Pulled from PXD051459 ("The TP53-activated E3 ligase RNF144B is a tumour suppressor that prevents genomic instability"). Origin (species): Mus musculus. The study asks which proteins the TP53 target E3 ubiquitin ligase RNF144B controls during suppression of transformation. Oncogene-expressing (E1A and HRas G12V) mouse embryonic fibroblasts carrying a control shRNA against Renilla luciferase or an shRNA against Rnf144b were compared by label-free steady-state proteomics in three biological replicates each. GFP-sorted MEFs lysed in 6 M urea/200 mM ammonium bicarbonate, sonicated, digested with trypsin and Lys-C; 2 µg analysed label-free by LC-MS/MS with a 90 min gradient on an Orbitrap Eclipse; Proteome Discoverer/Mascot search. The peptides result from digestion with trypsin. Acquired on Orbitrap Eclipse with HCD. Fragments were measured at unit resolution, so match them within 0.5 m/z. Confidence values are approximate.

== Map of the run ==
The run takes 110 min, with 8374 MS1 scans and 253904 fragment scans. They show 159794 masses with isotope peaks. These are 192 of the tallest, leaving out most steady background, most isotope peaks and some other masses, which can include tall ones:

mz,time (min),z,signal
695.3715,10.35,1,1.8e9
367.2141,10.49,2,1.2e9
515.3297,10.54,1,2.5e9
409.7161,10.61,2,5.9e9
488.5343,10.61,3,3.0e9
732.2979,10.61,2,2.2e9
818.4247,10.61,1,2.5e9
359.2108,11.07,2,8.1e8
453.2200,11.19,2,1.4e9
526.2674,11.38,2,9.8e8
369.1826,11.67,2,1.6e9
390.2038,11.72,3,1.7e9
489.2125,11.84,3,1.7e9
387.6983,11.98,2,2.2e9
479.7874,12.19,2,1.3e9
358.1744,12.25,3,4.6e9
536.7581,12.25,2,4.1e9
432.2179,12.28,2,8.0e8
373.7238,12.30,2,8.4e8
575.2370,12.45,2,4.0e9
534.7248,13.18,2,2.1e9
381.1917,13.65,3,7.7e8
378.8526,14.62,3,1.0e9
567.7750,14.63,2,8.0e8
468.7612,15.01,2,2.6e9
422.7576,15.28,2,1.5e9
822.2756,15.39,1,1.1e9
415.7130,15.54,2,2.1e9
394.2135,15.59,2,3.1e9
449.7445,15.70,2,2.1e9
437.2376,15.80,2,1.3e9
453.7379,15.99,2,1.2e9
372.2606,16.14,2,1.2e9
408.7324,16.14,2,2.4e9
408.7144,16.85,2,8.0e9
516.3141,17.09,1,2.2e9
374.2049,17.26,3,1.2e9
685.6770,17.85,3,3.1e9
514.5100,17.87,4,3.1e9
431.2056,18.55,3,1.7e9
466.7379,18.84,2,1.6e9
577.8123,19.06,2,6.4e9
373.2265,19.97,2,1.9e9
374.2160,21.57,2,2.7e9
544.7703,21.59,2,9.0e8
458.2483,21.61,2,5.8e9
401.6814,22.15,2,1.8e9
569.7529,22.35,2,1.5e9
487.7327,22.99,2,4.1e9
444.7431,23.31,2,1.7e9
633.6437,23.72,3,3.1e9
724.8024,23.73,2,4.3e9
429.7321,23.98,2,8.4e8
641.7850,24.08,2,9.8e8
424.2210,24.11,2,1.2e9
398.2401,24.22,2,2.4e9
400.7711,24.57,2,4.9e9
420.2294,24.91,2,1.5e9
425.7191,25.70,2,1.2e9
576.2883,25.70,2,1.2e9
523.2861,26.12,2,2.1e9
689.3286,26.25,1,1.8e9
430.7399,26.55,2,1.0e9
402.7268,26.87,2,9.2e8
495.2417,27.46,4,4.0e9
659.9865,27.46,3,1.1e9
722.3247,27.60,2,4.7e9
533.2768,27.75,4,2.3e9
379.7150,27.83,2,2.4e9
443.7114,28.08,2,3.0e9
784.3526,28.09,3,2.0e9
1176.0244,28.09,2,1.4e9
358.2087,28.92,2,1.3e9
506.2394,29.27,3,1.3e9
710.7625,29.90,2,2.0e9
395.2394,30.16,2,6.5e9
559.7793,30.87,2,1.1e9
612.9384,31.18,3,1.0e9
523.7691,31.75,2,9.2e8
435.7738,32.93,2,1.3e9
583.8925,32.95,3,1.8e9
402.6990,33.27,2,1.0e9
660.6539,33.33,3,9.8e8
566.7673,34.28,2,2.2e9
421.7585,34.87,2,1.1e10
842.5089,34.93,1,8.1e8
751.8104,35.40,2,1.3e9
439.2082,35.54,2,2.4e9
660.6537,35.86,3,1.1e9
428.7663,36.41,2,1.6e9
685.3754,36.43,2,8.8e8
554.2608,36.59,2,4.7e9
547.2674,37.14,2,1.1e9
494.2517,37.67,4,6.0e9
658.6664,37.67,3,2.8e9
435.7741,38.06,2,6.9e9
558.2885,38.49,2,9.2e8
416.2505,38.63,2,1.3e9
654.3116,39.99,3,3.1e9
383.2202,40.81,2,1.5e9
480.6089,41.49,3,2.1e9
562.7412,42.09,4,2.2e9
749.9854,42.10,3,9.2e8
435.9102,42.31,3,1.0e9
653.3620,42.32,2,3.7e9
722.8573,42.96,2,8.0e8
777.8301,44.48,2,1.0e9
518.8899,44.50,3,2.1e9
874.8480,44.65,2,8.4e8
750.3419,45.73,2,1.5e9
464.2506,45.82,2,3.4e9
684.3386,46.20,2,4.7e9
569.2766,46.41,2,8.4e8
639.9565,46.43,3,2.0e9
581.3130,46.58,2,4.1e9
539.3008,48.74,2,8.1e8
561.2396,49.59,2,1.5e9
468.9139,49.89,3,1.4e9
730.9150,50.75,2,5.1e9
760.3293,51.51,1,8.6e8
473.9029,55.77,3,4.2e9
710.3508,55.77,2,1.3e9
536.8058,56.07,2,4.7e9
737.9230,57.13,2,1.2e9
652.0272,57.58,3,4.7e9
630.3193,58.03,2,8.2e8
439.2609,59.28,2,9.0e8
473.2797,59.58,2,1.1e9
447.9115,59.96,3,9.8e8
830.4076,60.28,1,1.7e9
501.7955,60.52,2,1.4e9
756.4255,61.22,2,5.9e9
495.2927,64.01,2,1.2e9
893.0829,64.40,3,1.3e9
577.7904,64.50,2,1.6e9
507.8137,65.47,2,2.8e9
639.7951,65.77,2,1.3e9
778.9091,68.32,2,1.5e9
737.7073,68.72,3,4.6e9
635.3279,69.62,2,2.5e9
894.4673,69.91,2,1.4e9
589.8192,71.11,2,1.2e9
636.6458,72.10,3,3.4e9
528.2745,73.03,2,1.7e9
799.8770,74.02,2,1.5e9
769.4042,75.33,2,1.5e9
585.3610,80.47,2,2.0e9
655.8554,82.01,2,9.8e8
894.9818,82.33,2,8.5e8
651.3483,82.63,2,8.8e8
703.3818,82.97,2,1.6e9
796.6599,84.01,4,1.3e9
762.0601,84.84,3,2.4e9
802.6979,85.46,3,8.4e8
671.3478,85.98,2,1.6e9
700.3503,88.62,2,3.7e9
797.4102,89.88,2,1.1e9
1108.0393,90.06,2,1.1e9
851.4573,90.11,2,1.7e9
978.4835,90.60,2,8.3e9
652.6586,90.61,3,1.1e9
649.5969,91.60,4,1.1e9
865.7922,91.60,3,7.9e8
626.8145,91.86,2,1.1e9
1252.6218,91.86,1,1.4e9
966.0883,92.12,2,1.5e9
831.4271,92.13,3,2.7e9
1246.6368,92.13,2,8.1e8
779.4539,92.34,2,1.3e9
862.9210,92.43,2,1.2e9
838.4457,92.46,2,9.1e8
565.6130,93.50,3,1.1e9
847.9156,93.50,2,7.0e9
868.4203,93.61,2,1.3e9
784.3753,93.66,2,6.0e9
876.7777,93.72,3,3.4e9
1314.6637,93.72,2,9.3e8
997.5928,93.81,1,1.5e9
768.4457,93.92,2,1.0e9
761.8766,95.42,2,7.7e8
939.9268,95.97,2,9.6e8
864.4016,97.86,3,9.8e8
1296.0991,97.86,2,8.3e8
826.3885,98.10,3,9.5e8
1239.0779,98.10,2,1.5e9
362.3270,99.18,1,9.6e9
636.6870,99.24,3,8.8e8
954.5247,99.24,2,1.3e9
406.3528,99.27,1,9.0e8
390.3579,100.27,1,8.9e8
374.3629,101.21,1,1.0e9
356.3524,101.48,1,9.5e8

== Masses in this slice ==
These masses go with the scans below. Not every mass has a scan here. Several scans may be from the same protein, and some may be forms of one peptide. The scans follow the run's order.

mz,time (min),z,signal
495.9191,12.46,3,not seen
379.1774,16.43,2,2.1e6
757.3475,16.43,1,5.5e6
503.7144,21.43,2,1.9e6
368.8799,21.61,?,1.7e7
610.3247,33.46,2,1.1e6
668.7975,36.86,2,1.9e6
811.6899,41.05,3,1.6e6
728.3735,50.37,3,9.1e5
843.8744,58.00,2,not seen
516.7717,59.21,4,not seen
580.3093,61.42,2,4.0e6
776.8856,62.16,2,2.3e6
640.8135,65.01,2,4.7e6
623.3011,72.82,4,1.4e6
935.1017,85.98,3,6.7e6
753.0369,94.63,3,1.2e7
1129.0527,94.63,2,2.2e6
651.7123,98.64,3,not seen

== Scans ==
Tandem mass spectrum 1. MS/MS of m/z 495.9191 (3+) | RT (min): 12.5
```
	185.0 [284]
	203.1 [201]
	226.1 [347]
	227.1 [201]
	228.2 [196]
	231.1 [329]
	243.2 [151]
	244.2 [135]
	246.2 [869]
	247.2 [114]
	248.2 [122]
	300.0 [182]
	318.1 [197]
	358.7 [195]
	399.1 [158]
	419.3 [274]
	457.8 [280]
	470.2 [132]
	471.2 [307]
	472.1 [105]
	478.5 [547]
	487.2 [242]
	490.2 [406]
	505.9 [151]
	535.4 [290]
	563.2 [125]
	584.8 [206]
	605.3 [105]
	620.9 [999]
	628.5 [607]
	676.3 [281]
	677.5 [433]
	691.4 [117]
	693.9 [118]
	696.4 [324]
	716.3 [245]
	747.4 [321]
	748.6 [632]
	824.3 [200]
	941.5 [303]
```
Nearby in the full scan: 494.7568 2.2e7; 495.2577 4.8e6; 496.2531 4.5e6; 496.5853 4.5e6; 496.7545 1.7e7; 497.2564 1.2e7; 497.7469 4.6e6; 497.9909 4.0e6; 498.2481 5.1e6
Peaks accounted for: 246.2 -> y2, 490.2 -> y4, 716.3 -> y6, 358.7 -> y6(2+), 941.5 -> y8, 471.2 -> y8(2+), 535.4 -> y9(2+), 584.8 -> y10(2+), 628.5 -> y11(2+), 419.3 -> y11(3+), 457.8 -> y12(3+), 231.1 -> b2, 318.1 -> b3, 563.2 -> b10(2+), 620.9 -> b11(2+), 300.0 -> b3-H2O, 399.1 -> b4-H2O, 203.1 -> a2
Proposed peptide: DDSVKPKPEEDVK
Confidence in the match: 99%

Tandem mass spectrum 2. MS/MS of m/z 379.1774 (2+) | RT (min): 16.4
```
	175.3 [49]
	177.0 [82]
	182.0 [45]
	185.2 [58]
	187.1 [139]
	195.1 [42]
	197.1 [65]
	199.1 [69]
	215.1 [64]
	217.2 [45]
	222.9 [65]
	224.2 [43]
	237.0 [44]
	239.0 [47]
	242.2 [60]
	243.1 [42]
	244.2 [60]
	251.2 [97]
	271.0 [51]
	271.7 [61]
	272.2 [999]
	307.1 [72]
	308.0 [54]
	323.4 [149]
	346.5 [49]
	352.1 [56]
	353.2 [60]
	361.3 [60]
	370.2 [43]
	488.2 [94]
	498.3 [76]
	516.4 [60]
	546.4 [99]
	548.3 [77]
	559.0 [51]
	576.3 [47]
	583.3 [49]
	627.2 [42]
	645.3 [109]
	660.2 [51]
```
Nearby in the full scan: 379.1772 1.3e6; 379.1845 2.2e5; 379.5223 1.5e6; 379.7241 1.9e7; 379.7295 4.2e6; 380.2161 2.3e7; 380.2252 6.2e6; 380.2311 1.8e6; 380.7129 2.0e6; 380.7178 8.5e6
Peaks accounted for: 175.3 -> y1, 272.2 -> y2, 488.2 -> y4, 199.1 -> b2, 583.3 -> b6, 182.0 -> b2-NH3, 353.2 -> b4-H2O, 242.2 -> a3
Proposed peptide: (-17.03)-QSATDPR
Confidence in the match: 95%

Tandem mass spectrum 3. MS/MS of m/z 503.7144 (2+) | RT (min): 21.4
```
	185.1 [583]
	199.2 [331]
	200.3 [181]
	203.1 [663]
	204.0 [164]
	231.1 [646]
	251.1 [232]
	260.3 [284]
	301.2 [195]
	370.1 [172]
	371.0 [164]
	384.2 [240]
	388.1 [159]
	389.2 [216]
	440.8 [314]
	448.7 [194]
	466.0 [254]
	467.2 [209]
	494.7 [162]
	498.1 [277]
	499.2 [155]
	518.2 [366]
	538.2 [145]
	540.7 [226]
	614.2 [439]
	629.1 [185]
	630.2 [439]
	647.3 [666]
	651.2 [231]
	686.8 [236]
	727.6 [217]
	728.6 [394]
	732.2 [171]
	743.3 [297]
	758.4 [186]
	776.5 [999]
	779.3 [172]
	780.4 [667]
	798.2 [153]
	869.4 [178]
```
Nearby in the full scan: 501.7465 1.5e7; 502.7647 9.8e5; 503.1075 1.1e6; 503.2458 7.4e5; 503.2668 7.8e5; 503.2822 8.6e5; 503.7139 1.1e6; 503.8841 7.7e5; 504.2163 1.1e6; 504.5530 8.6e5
Peaks accounted for: 260.3 -> y2, 389.2 -> y3, 518.2 -> y4, 647.3 -> y5, 776.5 -> y6, 231.1 -> b2, 758.4 -> y6-H2O, 203.1 -> a2, 494.7 -> p-H2O(2+)
Proposed peptide: DDEEEELK
Confidence in the match: 99%

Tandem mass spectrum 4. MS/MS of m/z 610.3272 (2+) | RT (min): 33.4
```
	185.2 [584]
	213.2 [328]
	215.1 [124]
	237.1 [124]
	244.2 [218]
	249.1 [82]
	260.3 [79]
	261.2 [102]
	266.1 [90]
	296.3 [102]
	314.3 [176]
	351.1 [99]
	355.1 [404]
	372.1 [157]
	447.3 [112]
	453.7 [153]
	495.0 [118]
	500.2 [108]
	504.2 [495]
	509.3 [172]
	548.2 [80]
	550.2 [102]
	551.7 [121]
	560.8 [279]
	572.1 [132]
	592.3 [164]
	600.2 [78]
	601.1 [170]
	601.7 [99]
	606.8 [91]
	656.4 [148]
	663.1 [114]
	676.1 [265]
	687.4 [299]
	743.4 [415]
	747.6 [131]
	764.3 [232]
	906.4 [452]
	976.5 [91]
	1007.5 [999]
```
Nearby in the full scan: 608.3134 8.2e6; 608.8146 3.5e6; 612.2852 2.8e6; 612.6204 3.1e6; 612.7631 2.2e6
Peaks accounted for: 244.2 -> y2, 509.3 -> y4, 656.4 -> y5, 743.4 -> y6, 906.4 -> y7, 453.7 -> y7(2+), 1007.5 -> y8, 504.2 -> y8(2+), 560.8 -> y9(2+), 213.2 -> b2, 314.3 -> b3, 976.5 -> b8, 296.3 -> b3-H2O, 185.2 -> a2, 372.1 -> y3 or y6(2+), 601.7 -> p-H2O(2+)
Proposed peptide: VLTYSFHQPK
Confidence in the match: 99%

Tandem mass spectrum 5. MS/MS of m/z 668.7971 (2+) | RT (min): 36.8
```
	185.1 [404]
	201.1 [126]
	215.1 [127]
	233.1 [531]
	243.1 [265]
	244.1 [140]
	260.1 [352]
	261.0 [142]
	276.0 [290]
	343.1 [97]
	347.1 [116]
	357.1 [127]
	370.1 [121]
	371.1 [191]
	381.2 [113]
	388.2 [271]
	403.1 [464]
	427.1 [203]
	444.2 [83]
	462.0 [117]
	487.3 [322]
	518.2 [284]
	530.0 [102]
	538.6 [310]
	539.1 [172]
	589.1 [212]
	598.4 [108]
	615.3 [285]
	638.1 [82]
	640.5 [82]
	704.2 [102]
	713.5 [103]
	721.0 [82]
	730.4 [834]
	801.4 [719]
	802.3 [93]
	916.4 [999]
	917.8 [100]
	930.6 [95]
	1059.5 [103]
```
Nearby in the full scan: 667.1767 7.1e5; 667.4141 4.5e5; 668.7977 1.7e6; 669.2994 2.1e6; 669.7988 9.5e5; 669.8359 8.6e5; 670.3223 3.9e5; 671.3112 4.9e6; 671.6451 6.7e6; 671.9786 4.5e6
Peaks accounted for: 260.1 -> y2, 388.2 -> y3, 487.3 -> y4, 615.3 -> y5, 730.4 -> y6, 801.4 -> y7, 916.4 -> y8, 538.6 -> y9(2+), 261.0 -> b2, 370.1 -> y3-H2O, 371.1 -> y3-NH3, 403.1 -> b3-H2O, 518.2 -> b4-H2O, 589.1 -> b5-H2O, 704.2 -> b6-H2O, 233.1 -> a2, 243.1 -> b2-H2O or y2-NH3, 802.3 -> y7 M+1
Proposed peptide: EMC(+57.02)DADQVQLK
Confidence in the match: 99%

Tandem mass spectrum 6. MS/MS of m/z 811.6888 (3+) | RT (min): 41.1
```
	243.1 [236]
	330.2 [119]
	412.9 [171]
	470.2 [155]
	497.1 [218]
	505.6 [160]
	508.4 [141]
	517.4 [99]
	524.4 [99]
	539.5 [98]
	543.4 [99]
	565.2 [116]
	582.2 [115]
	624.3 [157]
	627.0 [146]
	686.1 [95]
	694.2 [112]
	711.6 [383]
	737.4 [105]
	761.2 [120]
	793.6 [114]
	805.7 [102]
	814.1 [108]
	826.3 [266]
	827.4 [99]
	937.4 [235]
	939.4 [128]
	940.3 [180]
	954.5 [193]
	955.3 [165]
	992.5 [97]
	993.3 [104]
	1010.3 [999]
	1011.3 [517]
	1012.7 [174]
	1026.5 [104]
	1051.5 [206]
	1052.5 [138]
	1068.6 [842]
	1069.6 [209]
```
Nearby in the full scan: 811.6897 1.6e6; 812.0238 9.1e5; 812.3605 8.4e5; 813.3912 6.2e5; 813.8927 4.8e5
Peaks accounted for: 624.3 -> y5, 711.6 -> y6, 826.3 -> y7, 954.5 -> y8, 1068.6 -> y9, 805.7 -> y14(2+), 508.4 -> b4, 737.4 -> b6, 412.9 -> b7(2+), 939.4 -> b8, 470.2 -> b8(2+), 1010.3 -> b9, 627.0 -> b11(2+), 937.4 -> y8-NH3, 1051.5 -> y9-NH3, 992.5 -> b9-H2O, 827.4 -> y7 M+1, 1011.3 -> b9 M+1, 1052.5 -> y9-NH3 M+1, 1069.6 -> y9 M+1
Proposed peptide: HQNQDNSDAIELNQDSENSFK
Confidence in the match: 99%

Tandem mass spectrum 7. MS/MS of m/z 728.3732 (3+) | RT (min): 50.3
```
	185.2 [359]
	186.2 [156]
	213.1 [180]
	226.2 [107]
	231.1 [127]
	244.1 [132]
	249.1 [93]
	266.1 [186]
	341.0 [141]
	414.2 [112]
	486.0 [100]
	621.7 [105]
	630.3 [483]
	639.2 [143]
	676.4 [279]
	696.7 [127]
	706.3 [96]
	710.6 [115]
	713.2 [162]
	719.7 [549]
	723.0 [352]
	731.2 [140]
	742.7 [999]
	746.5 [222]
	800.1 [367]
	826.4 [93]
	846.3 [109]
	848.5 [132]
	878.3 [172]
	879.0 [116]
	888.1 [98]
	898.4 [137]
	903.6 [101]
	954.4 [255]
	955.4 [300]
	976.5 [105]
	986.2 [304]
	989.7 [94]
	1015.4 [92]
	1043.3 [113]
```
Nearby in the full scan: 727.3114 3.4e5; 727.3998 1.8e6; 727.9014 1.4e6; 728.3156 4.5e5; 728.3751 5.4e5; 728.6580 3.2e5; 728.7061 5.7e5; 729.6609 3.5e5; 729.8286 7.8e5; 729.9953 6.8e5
Peaks accounted for: 244.1 -> y2, 746.5 -> y7, 630.3 -> y12(2+), 742.7 -> y15(2+), 800.1 -> y16(2+), 986.2 -> y20(2+), 213.1 -> b2, 719.7 -> b15(2+), 226.2 -> y2-H2O, 955.4 -> y9-H2O, 185.2 -> a2, 826.4 -> a9, 878.3 -> y18(2+) or b18(2+)
Proposed peptide: VLDTGVDPGAPGMQVTTDGKPK
Confidence in the match: 90%

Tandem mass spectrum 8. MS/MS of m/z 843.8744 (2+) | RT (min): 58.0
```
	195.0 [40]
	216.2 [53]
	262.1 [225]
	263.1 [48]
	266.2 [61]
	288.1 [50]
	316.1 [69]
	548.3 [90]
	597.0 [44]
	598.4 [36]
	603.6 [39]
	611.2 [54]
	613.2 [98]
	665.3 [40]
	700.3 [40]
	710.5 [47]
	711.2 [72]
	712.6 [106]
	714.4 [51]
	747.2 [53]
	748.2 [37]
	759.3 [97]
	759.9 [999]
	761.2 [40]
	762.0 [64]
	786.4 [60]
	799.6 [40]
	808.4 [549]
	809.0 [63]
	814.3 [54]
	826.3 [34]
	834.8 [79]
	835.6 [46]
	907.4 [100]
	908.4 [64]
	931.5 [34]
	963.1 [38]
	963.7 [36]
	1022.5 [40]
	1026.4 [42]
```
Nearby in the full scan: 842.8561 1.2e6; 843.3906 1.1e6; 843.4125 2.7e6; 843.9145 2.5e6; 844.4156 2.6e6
Peaks accounted for: 548.3 -> y5, 963.7 -> y9, 316.1 -> b2, 1026.4 -> b8, 288.1 -> a2, 834.8 -> p-H2O(2+)
Proposed peptide: WETFC(+57.02)TNSLGETNK
Confidence in the match: 90%

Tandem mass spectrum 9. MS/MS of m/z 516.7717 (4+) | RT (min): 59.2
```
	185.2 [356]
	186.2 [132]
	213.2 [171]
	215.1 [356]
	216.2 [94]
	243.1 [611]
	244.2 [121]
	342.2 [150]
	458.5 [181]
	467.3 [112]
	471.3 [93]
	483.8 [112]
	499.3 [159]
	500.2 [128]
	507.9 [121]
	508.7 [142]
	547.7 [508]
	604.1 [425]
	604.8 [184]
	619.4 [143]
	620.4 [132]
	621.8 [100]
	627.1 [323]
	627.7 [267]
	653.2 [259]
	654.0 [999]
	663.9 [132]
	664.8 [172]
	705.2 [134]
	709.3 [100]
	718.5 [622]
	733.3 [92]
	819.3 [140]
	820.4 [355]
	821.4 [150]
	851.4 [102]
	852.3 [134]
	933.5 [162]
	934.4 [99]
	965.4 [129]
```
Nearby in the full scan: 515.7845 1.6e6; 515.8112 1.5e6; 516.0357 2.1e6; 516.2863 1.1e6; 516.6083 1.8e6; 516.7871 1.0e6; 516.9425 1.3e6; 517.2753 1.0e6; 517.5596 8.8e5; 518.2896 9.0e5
Peaks accounted for: 458.5 -> y4, 547.7 -> y10(2+), 705.2 -> y13(2+), 627.1 -> y16(3+), 852.3 -> b15(2+)
Proposed peptide: GQWFHISDTHVQAVPITK
Confidence in the match: 90%

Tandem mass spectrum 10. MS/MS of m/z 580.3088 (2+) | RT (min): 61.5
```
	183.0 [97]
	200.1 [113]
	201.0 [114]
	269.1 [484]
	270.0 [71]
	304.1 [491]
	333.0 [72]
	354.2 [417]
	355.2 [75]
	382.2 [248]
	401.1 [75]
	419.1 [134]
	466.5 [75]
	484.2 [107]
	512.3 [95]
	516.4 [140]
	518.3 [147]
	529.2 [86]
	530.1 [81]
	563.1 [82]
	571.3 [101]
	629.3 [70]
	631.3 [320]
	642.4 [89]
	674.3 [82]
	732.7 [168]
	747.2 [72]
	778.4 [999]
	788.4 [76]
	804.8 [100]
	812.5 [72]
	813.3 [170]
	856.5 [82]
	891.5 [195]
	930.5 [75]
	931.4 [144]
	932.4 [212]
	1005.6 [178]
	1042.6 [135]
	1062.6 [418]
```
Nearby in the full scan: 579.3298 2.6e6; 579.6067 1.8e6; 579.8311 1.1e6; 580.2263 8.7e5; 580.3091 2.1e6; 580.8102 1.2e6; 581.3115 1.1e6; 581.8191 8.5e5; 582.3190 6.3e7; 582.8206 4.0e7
Peaks accounted for: 304.1 -> y2, 419.1 -> y3, 518.3 -> y4, 631.3 -> y5, 778.4 -> y6, 891.5 -> y7, 1005.6 -> y8, 1062.6 -> y9, 269.1 -> b3, 382.2 -> b4, 529.2 -> b5, 642.4 -> b6, 856.5 -> b8, 401.1 -> y3-H2O, 512.3 -> b5-NH3, 354.2 -> a4, 571.3 -> p-H2O(2+)
Proposed peptide: PGNIFLVDER
Confidence in the match: 99%

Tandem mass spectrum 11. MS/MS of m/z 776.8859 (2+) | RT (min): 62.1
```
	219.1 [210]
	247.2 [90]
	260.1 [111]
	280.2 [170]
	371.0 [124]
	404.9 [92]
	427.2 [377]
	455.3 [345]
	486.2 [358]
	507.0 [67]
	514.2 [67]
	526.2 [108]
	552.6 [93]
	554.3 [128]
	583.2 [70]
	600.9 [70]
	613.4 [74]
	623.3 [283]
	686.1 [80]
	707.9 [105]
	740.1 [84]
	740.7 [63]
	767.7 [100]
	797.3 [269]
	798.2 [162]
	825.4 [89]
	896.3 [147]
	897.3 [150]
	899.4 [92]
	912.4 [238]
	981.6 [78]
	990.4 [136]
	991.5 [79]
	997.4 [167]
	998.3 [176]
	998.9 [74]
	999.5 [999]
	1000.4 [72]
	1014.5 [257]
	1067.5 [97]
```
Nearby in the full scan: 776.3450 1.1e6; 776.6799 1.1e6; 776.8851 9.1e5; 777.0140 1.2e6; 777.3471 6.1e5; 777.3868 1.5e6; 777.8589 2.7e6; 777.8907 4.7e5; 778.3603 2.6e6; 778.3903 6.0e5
Peaks accounted for: 260.1 -> y2, 486.2 -> y4, 825.4 -> y7, 999.5 -> y9, 455.3 -> b4, 554.3 -> b5, 1067.5 -> b10, 981.6 -> y9-H2O, 797.3 -> b8-H2O, 280.2 -> a3, 427.2 -> a4, 526.2 -> a5, 613.4 -> a6, 623.3 -> y5 or b6-H2O, 912.4 -> y8 or b9-H2O, 767.7 -> p-H2O(2+), 798.2 -> b8-H2O M+1, 1000.4 -> y9 M+1
Proposed peptide: (-17.03)-QPVFVSSSDHPELK
Confidence in the match: 99%

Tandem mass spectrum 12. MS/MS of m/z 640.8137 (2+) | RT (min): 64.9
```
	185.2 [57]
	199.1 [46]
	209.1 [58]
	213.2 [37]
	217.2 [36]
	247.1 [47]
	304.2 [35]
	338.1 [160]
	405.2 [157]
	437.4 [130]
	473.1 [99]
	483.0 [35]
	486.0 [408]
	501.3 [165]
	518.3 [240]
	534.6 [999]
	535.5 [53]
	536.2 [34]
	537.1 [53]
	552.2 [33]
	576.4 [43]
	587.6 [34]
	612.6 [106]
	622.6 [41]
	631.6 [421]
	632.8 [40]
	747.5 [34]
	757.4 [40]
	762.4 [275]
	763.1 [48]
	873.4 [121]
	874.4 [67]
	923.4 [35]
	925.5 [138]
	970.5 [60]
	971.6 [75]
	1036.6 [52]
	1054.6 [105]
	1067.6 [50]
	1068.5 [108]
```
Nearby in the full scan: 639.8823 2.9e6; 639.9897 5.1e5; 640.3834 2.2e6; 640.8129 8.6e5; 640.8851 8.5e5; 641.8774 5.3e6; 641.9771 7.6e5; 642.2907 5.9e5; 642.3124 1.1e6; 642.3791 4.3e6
Peaks accounted for: 304.2 -> y2, 405.2 -> y3, 518.3 -> y4, 762.4 -> y6, 925.5 -> y7, 1054.6 -> y8, 576.4 -> y9(2+), 1036.6 -> y8-H2O, 209.1 -> b2-H2O, 338.1 -> b3-H2O, 199.1 -> a2, 501.3 -> y4-NH3 or b4-H2O
Proposed peptide: EPEYMLLTER
Confidence in the match: 99%

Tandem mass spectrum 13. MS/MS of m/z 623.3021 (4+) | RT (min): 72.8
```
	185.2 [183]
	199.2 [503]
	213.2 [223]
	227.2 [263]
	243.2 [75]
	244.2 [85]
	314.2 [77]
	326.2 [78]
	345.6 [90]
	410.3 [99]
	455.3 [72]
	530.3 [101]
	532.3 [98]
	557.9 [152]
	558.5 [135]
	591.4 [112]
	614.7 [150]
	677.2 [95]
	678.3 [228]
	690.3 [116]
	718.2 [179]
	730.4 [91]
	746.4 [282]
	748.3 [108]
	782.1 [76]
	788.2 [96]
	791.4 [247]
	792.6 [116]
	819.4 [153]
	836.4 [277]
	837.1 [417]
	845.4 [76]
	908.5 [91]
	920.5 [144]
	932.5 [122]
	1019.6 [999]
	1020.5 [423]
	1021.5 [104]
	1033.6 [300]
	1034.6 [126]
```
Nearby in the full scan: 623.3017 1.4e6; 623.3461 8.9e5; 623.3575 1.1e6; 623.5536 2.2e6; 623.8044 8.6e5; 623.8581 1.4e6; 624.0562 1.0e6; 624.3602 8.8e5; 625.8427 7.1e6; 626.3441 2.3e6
Peaks accounted for: 244.2 -> y2, 530.3 -> y5, 677.2 -> y6, 748.3 -> y7, 908.5 -> y8, 730.4 -> y13(2+), 788.2 -> y14(2+), 836.4 -> y15(2+), 532.3 -> b4, 718.2 -> b5, 819.4 -> b6, 410.3 -> b6(2+), 782.1 -> b20(3+), 690.3 -> a5
Proposed peptide: YRPDWTPDSTHLIC(+57.02)AFANTPK
Confidence in the match: 99%

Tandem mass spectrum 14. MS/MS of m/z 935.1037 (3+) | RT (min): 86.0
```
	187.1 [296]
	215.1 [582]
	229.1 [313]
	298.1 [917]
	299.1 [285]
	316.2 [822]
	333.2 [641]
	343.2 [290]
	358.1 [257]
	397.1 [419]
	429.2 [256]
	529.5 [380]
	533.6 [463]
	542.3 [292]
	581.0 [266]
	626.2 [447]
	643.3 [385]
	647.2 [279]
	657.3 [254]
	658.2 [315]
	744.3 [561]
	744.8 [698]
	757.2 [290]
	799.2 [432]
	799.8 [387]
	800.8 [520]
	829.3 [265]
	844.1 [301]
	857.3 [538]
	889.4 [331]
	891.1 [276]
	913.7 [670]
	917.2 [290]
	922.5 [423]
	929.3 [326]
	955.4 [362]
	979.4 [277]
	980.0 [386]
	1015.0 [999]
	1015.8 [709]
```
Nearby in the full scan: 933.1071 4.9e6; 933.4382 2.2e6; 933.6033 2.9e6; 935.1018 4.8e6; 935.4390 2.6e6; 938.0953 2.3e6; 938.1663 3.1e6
Peaks accounted for: 229.1 -> b2, 744.8 -> b13(2+), 316.2 -> a3, 658.2 -> b6 or y12(2+), 757.2 -> y7 or y14(2+), 929.3 -> p-H2O(3+)
Proposed peptide: DLDGQESM(+15.99)IERTPDVQESPEDLGVK
Confidence in the match: 90%

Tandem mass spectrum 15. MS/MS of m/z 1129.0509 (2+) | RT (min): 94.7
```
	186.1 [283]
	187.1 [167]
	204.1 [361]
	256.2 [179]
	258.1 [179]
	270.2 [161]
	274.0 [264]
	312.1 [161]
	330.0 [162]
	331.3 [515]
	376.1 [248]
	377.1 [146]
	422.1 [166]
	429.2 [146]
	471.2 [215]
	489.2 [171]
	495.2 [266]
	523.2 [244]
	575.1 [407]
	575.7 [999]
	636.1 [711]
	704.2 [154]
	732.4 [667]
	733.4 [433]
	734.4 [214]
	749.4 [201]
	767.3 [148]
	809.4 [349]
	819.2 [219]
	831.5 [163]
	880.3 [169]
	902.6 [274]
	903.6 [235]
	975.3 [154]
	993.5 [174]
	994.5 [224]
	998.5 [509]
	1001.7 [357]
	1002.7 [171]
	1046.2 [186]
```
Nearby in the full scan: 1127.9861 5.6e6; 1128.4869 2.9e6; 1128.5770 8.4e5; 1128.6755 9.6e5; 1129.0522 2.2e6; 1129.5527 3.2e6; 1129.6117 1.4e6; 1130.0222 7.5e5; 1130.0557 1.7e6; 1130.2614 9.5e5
Peaks accounted for: 331.3 -> y2, 809.4 -> y6, 575.7 -> y9(2+), 998.5 -> y16(2+), 376.1 -> b3, 489.2 -> b4, 636.1 -> b5, 749.4 -> b6, 880.3 -> b7, 993.5 -> b8, 429.2 -> y3-NH3, 471.2 -> b4-H2O
Proposed peptide: FDLIFLMLDPQDEAYDRR
Confidence in the match: 99%

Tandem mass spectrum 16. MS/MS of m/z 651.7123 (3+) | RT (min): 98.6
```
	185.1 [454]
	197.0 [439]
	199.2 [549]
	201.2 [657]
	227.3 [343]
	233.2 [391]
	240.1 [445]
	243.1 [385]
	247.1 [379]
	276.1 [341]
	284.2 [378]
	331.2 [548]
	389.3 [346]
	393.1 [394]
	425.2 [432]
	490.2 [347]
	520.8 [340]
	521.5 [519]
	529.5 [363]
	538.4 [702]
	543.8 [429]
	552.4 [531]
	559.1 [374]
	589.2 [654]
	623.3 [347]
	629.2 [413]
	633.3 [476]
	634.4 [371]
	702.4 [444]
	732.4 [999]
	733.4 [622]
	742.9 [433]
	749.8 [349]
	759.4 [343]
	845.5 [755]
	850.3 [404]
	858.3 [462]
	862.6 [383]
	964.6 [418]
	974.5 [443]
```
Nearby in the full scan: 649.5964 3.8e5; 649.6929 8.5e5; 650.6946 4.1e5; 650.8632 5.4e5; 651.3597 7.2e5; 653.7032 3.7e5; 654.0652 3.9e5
Peaks accounted for: nothing assigned
Proposed peptide: unassigned

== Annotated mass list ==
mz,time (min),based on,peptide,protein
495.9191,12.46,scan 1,DDSVKPKPEEDVK,Brox
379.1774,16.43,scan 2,(-17.03)-QSATDPR,Mcm4
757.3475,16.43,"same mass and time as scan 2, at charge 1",(-17.03)-QSATDPR,Mcm4
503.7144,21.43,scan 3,DDEEEELK,Ctnnbl1
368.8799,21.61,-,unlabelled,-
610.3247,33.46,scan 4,VLTYSFHQPK,Tpp2
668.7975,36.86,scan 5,EMC(+57.02)DADQVQLK,Kif4
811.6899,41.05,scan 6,HQNQDNSDAIELNQDSENSFK,Kif4
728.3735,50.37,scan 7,VLDTGVDPGAPGMQVTTDGKPK,Tpp2
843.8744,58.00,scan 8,WETFC(+57.02)TNSLGETNK,Ppp6r3
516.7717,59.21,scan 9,GQWFHISDTHVQAVPITK,Usp16
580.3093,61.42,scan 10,PGNIFLVDER,Eif2ak2
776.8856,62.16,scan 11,(-17.03)-QPVFVSSSDHPELK,Kif4
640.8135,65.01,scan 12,EPEYMLLTER,Stau1
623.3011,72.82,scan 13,YRPDWTPDSTHLIC(+57.02)AFANTPK,Xrcc1
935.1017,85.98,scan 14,DLDGQESM(+15.99)IERTPDVQESPEDLGVK,Usp16
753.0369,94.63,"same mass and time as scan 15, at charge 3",FDLIFLMLDPQDEAYDRR,Mcm4
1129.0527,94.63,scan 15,FDLIFLMLDPQDEAYDRR,Mcm4
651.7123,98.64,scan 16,unlabelled,-

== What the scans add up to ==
- Scans 2 and 15: 2 peptides of DNA replication licensing factor MCM4 (Mcm4, P49717). These scans cover residues 643-660 and 770-776 of its 862 residues.
- Scans 4 and 7: 2 peptides of Tripeptidyl-peptidase 2 (Tpp2, Q64514). These scans cover residues 42-63 and 823-832 of its 1262 residues.
- Scans 5, 6 and 11: 3 peptides of Chromosome-associated kinesin KIF4 (Kif4, P33174). These scans cover residues 1121-1141 and 1169-1193 of its 1231 residues.
- Scans 9 and 14: 2 peptides of Ubiquitin carboxyl-terminal hydrolase 16 (Usp16, Q99LG0). These scans cover residues 514-538 and 793-810 of its 825 residues.